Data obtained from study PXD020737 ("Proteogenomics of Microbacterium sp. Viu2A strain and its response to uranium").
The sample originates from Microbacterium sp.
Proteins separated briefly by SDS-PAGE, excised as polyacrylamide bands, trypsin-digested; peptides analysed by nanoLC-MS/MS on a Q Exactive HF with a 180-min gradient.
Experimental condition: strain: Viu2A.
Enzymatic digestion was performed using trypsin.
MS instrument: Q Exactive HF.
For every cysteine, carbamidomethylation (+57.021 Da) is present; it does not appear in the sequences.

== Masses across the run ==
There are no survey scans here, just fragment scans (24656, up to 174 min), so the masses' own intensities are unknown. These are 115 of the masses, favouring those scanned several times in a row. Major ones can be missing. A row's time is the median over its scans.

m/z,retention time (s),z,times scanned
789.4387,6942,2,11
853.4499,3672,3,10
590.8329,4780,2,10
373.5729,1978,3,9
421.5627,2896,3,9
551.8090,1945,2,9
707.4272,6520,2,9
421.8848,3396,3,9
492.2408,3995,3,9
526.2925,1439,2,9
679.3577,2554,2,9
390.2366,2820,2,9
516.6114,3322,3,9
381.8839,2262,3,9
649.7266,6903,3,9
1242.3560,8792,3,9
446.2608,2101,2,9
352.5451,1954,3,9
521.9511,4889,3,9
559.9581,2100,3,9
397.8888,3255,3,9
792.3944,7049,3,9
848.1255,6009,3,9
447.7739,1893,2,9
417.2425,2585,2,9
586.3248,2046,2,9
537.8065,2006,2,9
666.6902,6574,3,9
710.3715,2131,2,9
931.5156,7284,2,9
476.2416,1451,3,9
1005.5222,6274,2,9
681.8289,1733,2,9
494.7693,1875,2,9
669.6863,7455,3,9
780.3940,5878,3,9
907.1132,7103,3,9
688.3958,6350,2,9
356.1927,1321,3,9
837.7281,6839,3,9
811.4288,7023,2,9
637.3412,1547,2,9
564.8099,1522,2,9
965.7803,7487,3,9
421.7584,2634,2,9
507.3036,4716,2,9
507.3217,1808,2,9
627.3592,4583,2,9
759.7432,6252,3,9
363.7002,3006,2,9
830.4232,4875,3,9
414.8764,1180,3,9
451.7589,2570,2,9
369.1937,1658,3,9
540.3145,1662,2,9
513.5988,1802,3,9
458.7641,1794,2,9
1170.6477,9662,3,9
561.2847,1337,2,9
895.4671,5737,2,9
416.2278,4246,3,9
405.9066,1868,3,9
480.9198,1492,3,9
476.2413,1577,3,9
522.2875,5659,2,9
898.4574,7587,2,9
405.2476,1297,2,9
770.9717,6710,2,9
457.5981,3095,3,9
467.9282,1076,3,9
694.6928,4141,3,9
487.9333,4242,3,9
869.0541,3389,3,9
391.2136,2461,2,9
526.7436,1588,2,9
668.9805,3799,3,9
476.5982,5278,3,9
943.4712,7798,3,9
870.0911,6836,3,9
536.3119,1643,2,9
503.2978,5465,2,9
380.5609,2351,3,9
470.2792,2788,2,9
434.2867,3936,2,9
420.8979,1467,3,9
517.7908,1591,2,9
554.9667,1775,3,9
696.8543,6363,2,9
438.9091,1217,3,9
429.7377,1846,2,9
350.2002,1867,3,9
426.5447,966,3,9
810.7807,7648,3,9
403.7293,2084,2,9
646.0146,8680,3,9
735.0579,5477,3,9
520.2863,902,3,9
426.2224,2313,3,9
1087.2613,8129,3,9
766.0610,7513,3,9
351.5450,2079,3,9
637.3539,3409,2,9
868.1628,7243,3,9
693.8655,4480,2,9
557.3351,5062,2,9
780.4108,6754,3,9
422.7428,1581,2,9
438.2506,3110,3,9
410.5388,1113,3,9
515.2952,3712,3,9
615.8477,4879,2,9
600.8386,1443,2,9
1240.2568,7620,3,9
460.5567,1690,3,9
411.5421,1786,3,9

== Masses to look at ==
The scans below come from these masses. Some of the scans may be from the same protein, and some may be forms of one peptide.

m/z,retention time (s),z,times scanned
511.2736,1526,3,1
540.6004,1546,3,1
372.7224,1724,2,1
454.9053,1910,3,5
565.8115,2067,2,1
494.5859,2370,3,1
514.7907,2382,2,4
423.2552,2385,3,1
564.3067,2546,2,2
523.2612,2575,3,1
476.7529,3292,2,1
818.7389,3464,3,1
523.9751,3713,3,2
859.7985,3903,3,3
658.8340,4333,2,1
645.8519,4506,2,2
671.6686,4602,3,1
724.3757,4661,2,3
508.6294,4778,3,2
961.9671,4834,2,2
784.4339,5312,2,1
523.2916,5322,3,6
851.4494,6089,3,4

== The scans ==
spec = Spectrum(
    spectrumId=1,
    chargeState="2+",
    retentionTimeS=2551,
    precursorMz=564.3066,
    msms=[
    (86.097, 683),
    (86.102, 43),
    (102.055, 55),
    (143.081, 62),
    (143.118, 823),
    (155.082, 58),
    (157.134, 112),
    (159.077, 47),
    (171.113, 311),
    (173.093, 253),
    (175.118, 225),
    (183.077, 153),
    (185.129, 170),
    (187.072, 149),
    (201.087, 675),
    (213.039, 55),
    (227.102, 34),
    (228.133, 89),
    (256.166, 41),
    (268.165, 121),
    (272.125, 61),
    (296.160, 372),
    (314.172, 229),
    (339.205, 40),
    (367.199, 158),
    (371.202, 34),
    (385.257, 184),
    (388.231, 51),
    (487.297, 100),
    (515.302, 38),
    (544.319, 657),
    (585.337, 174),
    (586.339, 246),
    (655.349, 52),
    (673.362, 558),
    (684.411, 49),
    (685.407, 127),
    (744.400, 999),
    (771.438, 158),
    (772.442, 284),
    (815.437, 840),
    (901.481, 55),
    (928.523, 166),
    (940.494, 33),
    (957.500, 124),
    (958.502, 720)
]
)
Sequences that fit: {"AVGESVAEPLR": "confident"}
From: UDP-glucose 4-epimerase GalE (galE, A0ACD4B2G5, Microbacterium maritypicum)
Peak labels: 86.097 = Imm-L/I | 102.055 = Imm-E | 143.118 = a2 | 171.113 = b2 | 175.118 = y1 | 228.133 = b3 | 385.257 = y3 | 585.337 = y5 | 684.411 = y6 | 771.438 = y7 | 957.500 = y9
Likely co-fragmented peptide: EALAAEGVNVR (2+, m/z 564.80): 201.087 = b2 | 314.172 = b3 | 388.231 = y3 | 487.297 = y4 | 544.319 = y5 | 673.362 = y6 | 744.400 = y7 | 815.437 = y8 | 928.523 = y9

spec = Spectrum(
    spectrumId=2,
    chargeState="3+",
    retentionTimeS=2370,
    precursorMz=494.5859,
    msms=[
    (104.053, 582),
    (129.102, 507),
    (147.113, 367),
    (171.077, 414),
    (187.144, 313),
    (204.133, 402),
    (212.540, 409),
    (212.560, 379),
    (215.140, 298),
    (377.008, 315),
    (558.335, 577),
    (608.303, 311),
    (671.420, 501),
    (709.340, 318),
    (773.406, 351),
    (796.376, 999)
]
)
Sequences that fit: {"QKLNAMSTEFQGK": "probable"}
From: Amidophosphoribosyltransferase (purF, A0A4Y4B4J9, Microbacterium maritypicum)
Peak labels: 104.053 = Imm-M | 129.102 = y1-H2O | 147.113 = y1 | 204.133 = y2 | 608.303 = y5 | 709.340 = y6 | 773.406 = b7 | 796.376 = y7

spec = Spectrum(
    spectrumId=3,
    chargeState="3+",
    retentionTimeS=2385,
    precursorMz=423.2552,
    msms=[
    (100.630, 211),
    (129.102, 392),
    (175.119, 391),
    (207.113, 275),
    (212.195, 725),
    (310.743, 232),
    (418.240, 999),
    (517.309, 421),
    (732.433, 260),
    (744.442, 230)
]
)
Sequences that fit: {"QAPVKNLVGSVR": "probable"}
From: phosphoserine transaminase (F6W70_04055, A0AAD3ZZJ2, Microbacterium maritypicum)
Peak labels: 175.119 = y1 | 418.240 = y4 | 517.309 = y5 | 744.442 = y7

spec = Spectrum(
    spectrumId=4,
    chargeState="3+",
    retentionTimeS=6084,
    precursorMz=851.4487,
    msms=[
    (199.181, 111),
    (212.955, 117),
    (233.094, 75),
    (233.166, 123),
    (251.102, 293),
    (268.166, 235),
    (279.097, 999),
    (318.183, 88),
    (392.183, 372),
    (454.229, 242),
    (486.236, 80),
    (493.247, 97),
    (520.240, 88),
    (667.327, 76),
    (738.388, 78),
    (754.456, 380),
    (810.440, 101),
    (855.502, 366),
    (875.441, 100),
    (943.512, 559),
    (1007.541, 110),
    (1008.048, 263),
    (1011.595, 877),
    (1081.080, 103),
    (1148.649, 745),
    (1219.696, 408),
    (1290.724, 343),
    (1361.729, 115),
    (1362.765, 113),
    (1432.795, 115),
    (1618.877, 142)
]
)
Sequences that fit: {"YDLFGAPAVADAAAAHGVTPAQAVLR": "probable"}
From: 2,5-diketo-D-gluconic acid reductase (MLI01_06650, A0A4Y4B5M7, Microbacterium maritypicum)
Peak labels: 251.102 = a2 | 268.166 = internal PAV | 279.097 = b2 | 318.183 = internal LFG | 392.183 = b3 | 454.229 = internal PAVAD | 754.456 = y7 | 855.502 = y8 | 943.512 = y20^2 | 1007.541 = y22^2 | 1011.595 = y10 | 1081.080 = y23^2 | 1148.649 = y11 | 1219.696 = y12 | 1290.724 = y13 | 1432.795 = y15 | 1618.877 = y17

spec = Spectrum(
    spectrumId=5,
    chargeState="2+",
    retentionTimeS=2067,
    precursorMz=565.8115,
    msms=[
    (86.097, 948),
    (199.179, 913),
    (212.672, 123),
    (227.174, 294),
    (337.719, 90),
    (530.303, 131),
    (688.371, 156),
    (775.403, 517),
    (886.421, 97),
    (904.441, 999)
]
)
Sequences that fit: {"IIESSAGNLAR": "probable"}
From: Aldehyde dehydrogenase family protein (PWF71_05145, A0AAJ5VD67, Microbacterium maritypicum)
Peak labels: 86.097 = Imm-L/I | 199.179 = a2 | 227.174 = b2 | 530.303 = y5 | 688.371 = y7 | 775.403 = y8 | 904.441 = y9

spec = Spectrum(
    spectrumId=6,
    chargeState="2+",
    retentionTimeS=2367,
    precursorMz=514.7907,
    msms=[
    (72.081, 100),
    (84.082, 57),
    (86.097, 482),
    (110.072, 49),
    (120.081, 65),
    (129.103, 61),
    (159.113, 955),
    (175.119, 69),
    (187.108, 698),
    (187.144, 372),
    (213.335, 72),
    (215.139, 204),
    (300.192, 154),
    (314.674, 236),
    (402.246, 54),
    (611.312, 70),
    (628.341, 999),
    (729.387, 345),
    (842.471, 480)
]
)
Sequences that fit: {"SVLTPEQVR": "confident"}
From: PTS sugar transporter subunit IIA (NMQ05_06300, A0ACD4B9W2, Microbacterium maritypicum)
Peak labels: 72.081 = Imm-V | 86.097 = Imm-L/I | 159.113 = a2 | 175.119 = y1 | 187.108 = b2 | 187.144 = internal LT-CO | 215.139 = internal LT | 300.192 = b3 | 314.674 = y5^2 | 402.246 = y3 | 611.312 = y5-NH3 | 628.341 = y5 | 729.387 = y6 | 842.471 = y7

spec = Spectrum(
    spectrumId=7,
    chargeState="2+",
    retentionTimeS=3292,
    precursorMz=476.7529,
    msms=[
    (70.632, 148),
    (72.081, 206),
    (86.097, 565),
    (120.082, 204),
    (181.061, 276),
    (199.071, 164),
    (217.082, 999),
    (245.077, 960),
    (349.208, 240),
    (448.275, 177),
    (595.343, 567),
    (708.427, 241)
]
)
Sequences that fit: {"DELFVTTK": "confident"}
From: 2,5-diketo-D-gluconic acid reductase (MLI01_06650, A0A4Y4B5M7, Microbacterium maritypicum)
Peak labels: 72.081 = Imm-V | 86.097 = Imm-L/I | 120.082 = Imm-F | 217.082 = a2 | 245.077 = b2 | 349.208 = y3 | 448.275 = y4 | 595.343 = y5 | 708.427 = y6

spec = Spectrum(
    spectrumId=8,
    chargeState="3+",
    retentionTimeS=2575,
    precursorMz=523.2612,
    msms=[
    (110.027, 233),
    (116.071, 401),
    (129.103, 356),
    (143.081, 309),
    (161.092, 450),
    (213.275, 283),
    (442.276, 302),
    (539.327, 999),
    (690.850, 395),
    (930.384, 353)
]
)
Sequences that fit: {"STDDERPEVPAVPR": "possible"}
From: SbsA Ig-like domain-containing protein (MLI01_21550, A0A4Y4BA20, Microbacterium maritypicum), if the peptide is right
Peak labels: 161.092 = a2 | 442.276 = y4 | 539.327 = y5 | 930.384 = b8

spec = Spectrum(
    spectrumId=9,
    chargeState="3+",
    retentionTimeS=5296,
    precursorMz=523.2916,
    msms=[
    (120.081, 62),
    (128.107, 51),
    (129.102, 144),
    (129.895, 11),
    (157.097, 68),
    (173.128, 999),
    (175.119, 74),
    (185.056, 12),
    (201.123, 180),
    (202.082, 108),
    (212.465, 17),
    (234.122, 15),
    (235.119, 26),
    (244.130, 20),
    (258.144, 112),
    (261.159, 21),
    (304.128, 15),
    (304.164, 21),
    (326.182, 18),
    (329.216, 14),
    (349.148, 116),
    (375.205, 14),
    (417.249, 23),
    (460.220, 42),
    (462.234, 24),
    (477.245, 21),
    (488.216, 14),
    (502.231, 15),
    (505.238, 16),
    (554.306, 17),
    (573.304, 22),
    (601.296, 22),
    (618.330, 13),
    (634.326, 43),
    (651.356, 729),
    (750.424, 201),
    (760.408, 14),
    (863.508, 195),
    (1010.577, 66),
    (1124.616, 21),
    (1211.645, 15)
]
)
Sequences that fit: {"SIGVSNFLVPHLER": "confident"}
From: 2,5-diketo-D-gluconic acid reductase (MLI01_06650, A0A4Y4B5M7, Microbacterium maritypicum)
Peak labels: 120.081 = Imm-F | 129.102 = internal GV-CO | 157.097 = internal GV | 173.128 = a2 | 175.119 = y1 | 201.123 = b2 | 202.082 = internal SN | 235.119 = internal PH | 244.130 = internal GVS | 258.144 = b3 | 261.159 = internal FL | 304.164 = y2 | 326.182 = y5^2 | 349.148 = internal SNF | 417.249 = y3 | 462.234 = internal SNFL | 477.245 = internal PHLE | 554.306 = y4 | 634.326 = y5-NH3 | 651.356 = y5 | 750.424 = y6 | 863.508 = y7 | 1010.577 = y8 | 1124.616 = y9 | 1211.645 = y10

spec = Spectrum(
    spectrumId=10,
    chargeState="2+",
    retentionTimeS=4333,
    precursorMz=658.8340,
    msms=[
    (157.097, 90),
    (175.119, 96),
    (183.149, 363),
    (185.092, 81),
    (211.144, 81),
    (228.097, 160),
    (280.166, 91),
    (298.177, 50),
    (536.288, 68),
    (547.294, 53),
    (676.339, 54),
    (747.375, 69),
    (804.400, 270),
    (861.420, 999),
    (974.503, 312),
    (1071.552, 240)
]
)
Sequences that fit: {"GTSPLGGAESWVR": "confident"}
From: Leucine--tRNA ligase (leuS, A0A4Y4B777, Microbacterium maritypicum)
Peak labels: 157.097 = internal SP-CO | 175.119 = y1 | 183.149 = internal PL-CO | 185.092 = internal SP | 211.144 = internal PL | 228.097 = b3-H2O | 280.166 = internal SPL-H2O | 298.177 = internal SPL | 536.288 = y10^2 | 547.294 = y4 | 676.339 = y5 | 747.375 = y6 | 804.400 = y7 | 861.420 = y8 | 974.503 = y9 | 1071.552 = y10

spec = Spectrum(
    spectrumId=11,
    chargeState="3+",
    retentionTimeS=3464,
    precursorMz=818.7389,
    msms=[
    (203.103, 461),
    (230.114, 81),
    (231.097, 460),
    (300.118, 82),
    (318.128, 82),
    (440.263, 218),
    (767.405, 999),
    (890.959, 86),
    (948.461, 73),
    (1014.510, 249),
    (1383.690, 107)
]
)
Sequences that fit: {"TESAAVDPTTVKDSGIDPETPPRA": "probable"}
From: Sec-independent protein translocase protein TatA (tatA, A0AAJ5VE51, Microbacterium maritypicum)
Peak labels: 203.103 = a2 | 230.114 = internal SAA | 231.097 = b2 | 300.118 = b3-H2O | 318.128 = b3 | 440.263 = y4 | 767.405 = y7 | 890.959 = y17^2 | 948.461 = y18^2

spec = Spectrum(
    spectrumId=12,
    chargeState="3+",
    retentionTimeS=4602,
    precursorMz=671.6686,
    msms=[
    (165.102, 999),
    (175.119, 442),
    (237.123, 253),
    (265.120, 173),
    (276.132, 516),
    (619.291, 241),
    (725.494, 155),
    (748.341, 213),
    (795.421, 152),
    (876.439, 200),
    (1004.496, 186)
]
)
Sequences that fit: {"FQTYLEQVQKETDIDR": "probable"}
From: Leucine--tRNA ligase (leuS, A0A4Y4B777, Microbacterium maritypicum)
Peak labels: 175.119 = y1 | 276.132 = b2 | 748.341 = y6 | 876.439 = y7 | 1004.496 = y8

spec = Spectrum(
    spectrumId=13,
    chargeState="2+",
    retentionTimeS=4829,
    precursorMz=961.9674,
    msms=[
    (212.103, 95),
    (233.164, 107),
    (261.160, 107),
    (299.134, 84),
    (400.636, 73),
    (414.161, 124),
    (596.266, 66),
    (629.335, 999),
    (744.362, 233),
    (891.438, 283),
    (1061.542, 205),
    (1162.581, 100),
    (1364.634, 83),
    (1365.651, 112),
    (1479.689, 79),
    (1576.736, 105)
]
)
Sequences that fit: {"FLSPNSDTVAFDPAQASR": "probable"}
From: Leucine--tRNA ligase (leuS, A0A4Y4B777, Microbacterium maritypicum)
Peak labels: 212.103 = internal PN | 233.164 = a2 | 261.160 = b2 | 299.134 = internal SPN | 414.161 = internal PNSD | 629.335 = y6 | 744.362 = y7 | 891.438 = y8 | 1061.542 = y10 | 1162.581 = y11 | 1364.634 = y13

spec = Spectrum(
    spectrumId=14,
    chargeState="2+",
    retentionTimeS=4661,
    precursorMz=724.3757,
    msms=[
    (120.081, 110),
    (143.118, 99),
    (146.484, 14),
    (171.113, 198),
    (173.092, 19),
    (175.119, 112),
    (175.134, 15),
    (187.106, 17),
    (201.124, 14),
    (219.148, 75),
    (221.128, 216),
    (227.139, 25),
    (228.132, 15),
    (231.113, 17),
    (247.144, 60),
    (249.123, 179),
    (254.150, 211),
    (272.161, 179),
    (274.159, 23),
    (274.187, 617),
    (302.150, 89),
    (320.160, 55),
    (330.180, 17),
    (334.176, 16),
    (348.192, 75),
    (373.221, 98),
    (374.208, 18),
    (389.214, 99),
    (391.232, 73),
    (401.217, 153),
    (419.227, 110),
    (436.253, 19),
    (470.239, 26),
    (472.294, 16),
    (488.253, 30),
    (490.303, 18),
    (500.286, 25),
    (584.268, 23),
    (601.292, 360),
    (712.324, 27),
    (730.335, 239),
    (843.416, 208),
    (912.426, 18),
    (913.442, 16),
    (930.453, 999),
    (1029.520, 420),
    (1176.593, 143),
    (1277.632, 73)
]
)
Sequences that fit: {"VATFVSIEPDDVR": "confident"}
From: phosphoserine transaminase (F6W70_04055, A0AAD3ZZJ2, Microbacterium maritypicum)
Peak labels: 120.081 = Imm-F | 143.118 = a2 | 171.113 = b2 | 173.092 = internal AT | 175.119 = y1 | 187.106 = internal VS | 201.124 = internal SI | 219.148 = internal FV-CO | 221.128 = internal TF-CO | 231.113 = internal TF-H2O | 247.144 = internal FV | 249.123 = internal TF | 254.150 = b3-H2O | 272.161 = b3 | 274.187 = y2 | 302.150 = internal ATF-H2O | 320.160 = internal ATF | 330.180 = internal TFV-H2O | 334.176 = internal FVS | 348.192 = internal TFV | 389.214 = y3 | 391.232 = a4 | 401.217 = b4-H2O | 419.227 = b4 | 500.286 = b5-H2O | 584.268 = y5-NH3 | 601.292 = y5 | 712.324 = y6-H2O | 730.335 = y6 | 843.416 = y7 | 930.453 = y8 | 1029.520 = y9 | 1176.593 = y10 | 1277.632 = y11

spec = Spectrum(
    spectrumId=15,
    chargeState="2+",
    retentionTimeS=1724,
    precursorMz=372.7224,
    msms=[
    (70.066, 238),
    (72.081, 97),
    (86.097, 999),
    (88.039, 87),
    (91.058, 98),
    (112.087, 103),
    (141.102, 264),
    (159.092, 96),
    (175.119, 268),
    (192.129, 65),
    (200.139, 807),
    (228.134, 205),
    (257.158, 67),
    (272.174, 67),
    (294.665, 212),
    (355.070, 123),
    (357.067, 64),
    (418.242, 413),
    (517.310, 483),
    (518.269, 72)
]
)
Compared with scan 3, the neutral mass is about 523.31 Da lighter. Recurring here: that scan's y1, y4 and y5.
Sequences that fit: {"NLVGSVR": "probable"}
From: phosphoserine transaminase (F6W70_04055, A0AAD3ZZJ2, Microbacterium maritypicum)
Peak labels: 72.081 = Imm-V | 86.097 = Imm-L/I | 112.087 = Imm-R-NH3 | 175.119 = y1 | 200.139 = a2 | 228.134 = b2 | 257.158 = y2-NH3 | 418.242 = y4 | 517.310 = y5

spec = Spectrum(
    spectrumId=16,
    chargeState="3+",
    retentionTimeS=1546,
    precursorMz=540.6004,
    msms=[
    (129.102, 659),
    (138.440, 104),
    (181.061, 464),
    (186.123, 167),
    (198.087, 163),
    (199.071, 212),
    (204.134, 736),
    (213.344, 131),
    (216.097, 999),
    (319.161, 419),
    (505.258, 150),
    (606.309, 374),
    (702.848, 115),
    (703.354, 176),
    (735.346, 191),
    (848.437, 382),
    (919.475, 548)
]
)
Sequences that fit: {"SQANDGKALETSVDGK": "confident"}
From: Coenzyme F420-0:L-glutamate ligase (NMQ05_08385, A0ACD4BAV2, Microbacterium maritypicum)
Peak labels: 129.102 = y1-H2O | 186.123 = y2-H2O | 198.087 = b2-H2O | 199.071 = b2-NH3 | 204.134 = y2 | 216.097 = b2 | 319.161 = y3 | 505.258 = y5 | 606.309 = y6 | 702.848 = y14^2 | 703.354 = y14^2 13C | 735.346 = y7 | 848.437 = y8 | 919.475 = y9

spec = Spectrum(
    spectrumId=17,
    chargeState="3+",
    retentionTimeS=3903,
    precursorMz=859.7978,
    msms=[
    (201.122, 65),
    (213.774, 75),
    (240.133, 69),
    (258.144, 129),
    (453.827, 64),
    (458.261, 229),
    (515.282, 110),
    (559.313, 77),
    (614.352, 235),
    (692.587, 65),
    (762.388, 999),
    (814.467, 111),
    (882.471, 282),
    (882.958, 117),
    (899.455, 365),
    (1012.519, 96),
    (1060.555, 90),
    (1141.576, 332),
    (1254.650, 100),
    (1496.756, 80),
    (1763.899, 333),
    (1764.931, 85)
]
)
Sequences that fit: {"TVKETGVVPAVNQIELHPAYQQR": "probable"}
From: 2,5-diketo-D-gluconic acid reductase (MLI01_06650, A0A4Y4B5M7, Microbacterium maritypicum)
Peak labels: 201.122 = b2 | 240.133 = internal KE-H2O | 258.144 = internal KE | 458.261 = b4 | 559.313 = b5 | 762.388 = y6 | 814.467 = b8 | 882.471 = y15^2 | 899.455 = y7 | 1012.519 = y8 | 1060.555 = y19^2 | 1141.576 = y9 | 1254.650 = y10 | 1496.756 = y12 | 1763.899 = y15

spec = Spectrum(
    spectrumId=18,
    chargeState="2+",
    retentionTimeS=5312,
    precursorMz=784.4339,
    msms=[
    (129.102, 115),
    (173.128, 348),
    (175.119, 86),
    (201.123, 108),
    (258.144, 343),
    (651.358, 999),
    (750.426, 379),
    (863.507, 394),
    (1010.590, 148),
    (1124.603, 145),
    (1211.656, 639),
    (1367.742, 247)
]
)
The same neutral mass as scan 9, at another charge and at about the same time. Recurring here: that scan's b2, b3, y1, y5, y6, y7, y8 and y10.
Sequences that fit: {"SIGVSNFLVPHLER": "confident"}
From: 2,5-diketo-D-gluconic acid reductase (MLI01_06650, A0A4Y4B5M7, Microbacterium maritypicum)
Peak labels: 173.128 = a2 | 175.119 = y1 | 201.123 = b2 | 258.144 = b3 | 651.358 = y5 | 750.426 = y6 | 863.507 = y7 | 1010.590 = y8 | 1211.656 = y10 | 1367.742 = y12

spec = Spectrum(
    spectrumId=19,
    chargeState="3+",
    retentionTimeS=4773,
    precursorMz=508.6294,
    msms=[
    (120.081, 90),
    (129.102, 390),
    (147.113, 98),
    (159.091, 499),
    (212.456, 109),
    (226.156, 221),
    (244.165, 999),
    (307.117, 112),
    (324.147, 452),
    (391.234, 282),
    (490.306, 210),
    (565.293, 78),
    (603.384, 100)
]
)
Sequences that fit: {"WHLQKDIIVFPK": "confident"}
From: 2,5-diketo-D-gluconic acid reductase (MLI01_06650, A0A4Y4B5M7, Microbacterium maritypicum)
Peak labels: 120.081 = Imm-F | 129.102 = y1-H2O | 147.113 = y1 | 159.091 = Imm-W | 226.156 = y2-H2O | 244.165 = y2 | 324.147 = b2 | 391.234 = y3 | 490.306 = y4 | 565.293 = b4 | 603.384 = y5

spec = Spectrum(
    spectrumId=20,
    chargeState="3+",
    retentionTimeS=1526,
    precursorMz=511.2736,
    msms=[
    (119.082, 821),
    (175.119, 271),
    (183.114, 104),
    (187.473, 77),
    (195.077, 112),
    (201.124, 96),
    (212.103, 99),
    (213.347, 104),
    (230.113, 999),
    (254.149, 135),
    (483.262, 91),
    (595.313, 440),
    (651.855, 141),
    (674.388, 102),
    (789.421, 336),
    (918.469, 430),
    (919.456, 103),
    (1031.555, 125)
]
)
Sequences that fit: {"TQLSALEDDQKKR": "confident"}
From: DNA polymerase III subunit delta (NMQ05_13855, A0ACD4B3F4, Microbacterium maritypicum)
Peak labels: 175.119 = y1 | 183.114 = internal LS-H2O | 201.124 = internal LS | 212.103 = b2-H2O | 230.113 = b2 | 483.262 = b5-H2O | 595.313 = y10^2 | 651.855 = y11^2 | 674.388 = y5 | 789.421 = y6 | 918.469 = y7 | 1031.555 = y8

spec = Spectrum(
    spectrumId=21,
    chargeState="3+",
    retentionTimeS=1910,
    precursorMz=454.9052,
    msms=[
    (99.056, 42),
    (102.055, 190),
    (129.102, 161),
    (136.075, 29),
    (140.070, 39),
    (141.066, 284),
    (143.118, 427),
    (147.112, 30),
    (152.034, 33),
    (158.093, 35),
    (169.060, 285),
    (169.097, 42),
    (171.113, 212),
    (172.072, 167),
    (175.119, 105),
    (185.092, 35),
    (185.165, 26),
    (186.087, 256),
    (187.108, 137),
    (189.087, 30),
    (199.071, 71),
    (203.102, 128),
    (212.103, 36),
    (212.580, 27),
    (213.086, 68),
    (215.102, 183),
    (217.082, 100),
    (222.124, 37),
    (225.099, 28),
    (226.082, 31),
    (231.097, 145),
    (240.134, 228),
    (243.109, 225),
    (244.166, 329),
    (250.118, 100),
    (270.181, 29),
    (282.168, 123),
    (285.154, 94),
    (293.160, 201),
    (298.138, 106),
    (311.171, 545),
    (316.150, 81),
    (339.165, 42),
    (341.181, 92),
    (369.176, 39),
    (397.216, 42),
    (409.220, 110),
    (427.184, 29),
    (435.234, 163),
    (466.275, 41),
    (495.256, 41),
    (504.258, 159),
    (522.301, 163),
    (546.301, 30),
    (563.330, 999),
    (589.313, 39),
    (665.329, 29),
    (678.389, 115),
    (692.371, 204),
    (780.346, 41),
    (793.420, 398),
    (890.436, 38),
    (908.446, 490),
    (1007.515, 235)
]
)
Sequences that fit: {"ANGIVDTEPYRK": "confident"}
From: phosphoserine transaminase (F6W70_04055, A0AAD3ZZJ2, Microbacterium maritypicum)
Peak labels: 102.055 = Imm-E | 129.102 = y1-H2O | 136.075 = Imm-Y | 143.118 = internal GI-CO | 147.112 = y1 | 158.093 = a2 | 169.060 = b2-NH3 | 171.113 = internal GI | 172.072 = internal NG | 186.087 = b2 | 187.108 = internal VD-CO | 189.087 = internal DT-CO | 199.071 = internal DT-H2O | 203.102 = internal TE-CO | 213.086 = internal TE-H2O | 215.102 = internal VD | 217.082 = internal DT | 225.099 = b3-H2O | 226.082 = b3-NH3 | 231.097 = internal TE | 243.109 = b3 | 270.181 = internal GIV | 282.168 = y4^2 | 285.154 = internal NGI | 298.138 = internal VDT-H2O | 316.150 = internal VDT | 339.165 = b4-NH3 | 397.216 = y6^2 | 466.275 = y3 | 495.256 = y8-H2O^2 | 504.258 = y8^2 | 546.301 = y4-NH3 | 563.330 = y4 | 589.313 = y10^2 | 692.371 = y5 | 793.420 = y6 | 890.436 = y7-H2O | 908.446 = y7 | 1007.515 = y8

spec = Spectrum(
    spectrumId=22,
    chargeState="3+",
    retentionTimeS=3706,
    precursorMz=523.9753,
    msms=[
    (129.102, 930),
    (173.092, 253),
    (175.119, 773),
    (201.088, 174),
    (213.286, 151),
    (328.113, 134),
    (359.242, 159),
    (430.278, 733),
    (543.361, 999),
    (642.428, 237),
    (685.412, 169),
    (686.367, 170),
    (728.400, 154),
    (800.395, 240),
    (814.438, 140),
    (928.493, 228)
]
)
Sequences that fit: {"AEQSRLDKVIALAR": "confident"}
From: Glycine--tRNA ligase (NMQ05_16380, A0ACD4B4R8, Microbacterium maritypicum)
Peak labels: 173.092 = a2 | 175.119 = y1 | 201.088 = b2 | 359.242 = y3 | 430.278 = y4 | 543.361 = y5 | 642.428 = y6 | 685.412 = y12^2 | 800.395 = b7 | 928.493 = b8

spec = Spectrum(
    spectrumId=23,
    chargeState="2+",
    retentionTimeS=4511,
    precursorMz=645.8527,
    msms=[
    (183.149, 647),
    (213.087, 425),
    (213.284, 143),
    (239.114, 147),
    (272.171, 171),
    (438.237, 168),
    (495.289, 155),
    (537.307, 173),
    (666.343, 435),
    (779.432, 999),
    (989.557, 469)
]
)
Sequences that fit: {"ETAPILEVYGAK": "probable"}
From: Adenylate kinase (adk, A0A4Y4B4T9, Microbacterium maritypicum)
Peak labels: 213.087 = b2-H2O | 438.237 = y4 | 495.289 = y9^2 | 537.307 = y5 | 666.343 = y6 | 779.432 = y7 | 989.557 = y9

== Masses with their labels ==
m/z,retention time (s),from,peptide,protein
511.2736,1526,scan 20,TQLSALEDDQKKR,DNA polymerase III subunit delta (A0ACD4B3F4)
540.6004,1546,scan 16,SQANDGKALETSVDGK,Coenzyme F420-0:L-glutamate ligase (A0ACD4BAV2)
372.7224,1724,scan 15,NLVGSVR,phosphoserine transaminase (A0AAD3ZZJ2)
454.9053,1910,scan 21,ANGIVDTEPYRK,phosphoserine transaminase (A0AAD3ZZJ2)
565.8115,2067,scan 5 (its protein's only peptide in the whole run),IIESSAGNLAR,Aldehyde dehydrogenase family protein (A0AAJ5VD67) (rests on one peptide)
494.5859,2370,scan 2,QKLNAMSTEFQGK,purF
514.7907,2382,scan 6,SVLTPEQVR,PTS sugar transporter subunit IIA (A0ACD4B9W2)
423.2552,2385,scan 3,QAPVKNLVGSVR,phosphoserine transaminase (A0AAD3ZZJ2)
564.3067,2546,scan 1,AVGESVAEPLR,galE
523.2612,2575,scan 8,STDDERPEVPAVPR (uncertain),"SbsA Ig-like domain-containing protein (A0A4Y4BA20), if the peptide is right"
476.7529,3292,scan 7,DELFVTTK,"2,5-diketo-D-gluconic acid reductase (A0A4Y4B5M7)"
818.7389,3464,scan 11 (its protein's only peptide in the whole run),TESAAVDPTTVKDSGIDPETPPRA,tatA (rests on one peptide)
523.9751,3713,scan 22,AEQSRLDKVIALAR,Glycine--tRNA ligase (A0ACD4B4R8)
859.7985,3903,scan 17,TVKETGVVPAVNQIELHPAYQQR,"2,5-diketo-D-gluconic acid reductase (A0A4Y4B5M7)"
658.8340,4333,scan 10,GTSPLGGAESWVR,leuS
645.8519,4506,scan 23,ETAPILEVYGAK,adk
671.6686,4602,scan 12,FQTYLEQVQKETDIDR,leuS
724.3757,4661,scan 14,VATFVSIEPDDVR,phosphoserine transaminase (A0AAD3ZZJ2)
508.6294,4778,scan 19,WHLQKDIIVFPK,"2,5-diketo-D-gluconic acid reductase (A0A4Y4B5M7)"
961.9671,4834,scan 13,FLSPNSDTVAFDPAQASR,leuS
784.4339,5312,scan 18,SIGVSNFLVPHLER,"2,5-diketo-D-gluconic acid reductase (A0A4Y4B5M7)"
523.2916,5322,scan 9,SIGVSNFLVPHLER,"2,5-diketo-D-gluconic acid reductase (A0A4Y4B5M7)"
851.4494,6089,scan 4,YDLFGAPAVADAAAAHGVTPAQAVLR,"2,5-diketo-D-gluconic acid reductase (A0A4Y4B5M7)"

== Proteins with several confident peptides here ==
- Scans 3, 14, 15 and 21: 4 peptides of phosphoserine transaminase (F6W70_04055, A0AAD3ZZJ2, Microbacterium maritypicum). These scans cover residues 45-56, 324-335 and 343-355 of its 370 residues.
- Scans 4, 7, 9, 17, 18 and 19: 5 peptides of 2,5-diketo-D-gluconic acid reductase (MLI01_06650, A0A4Y4B5M7, Microbacterium maritypicum). These scans cover residues 68-75, 135-171 and 195-232 of its 278 residues.
- Scans 10, 12 and 13: 3 peptides of Leucine--tRNA ligase (leuS, A0A4Y4B777, Microbacterium maritypicum). These scans cover residues 300-315, 513-525 and 555-572 of its 863 residues.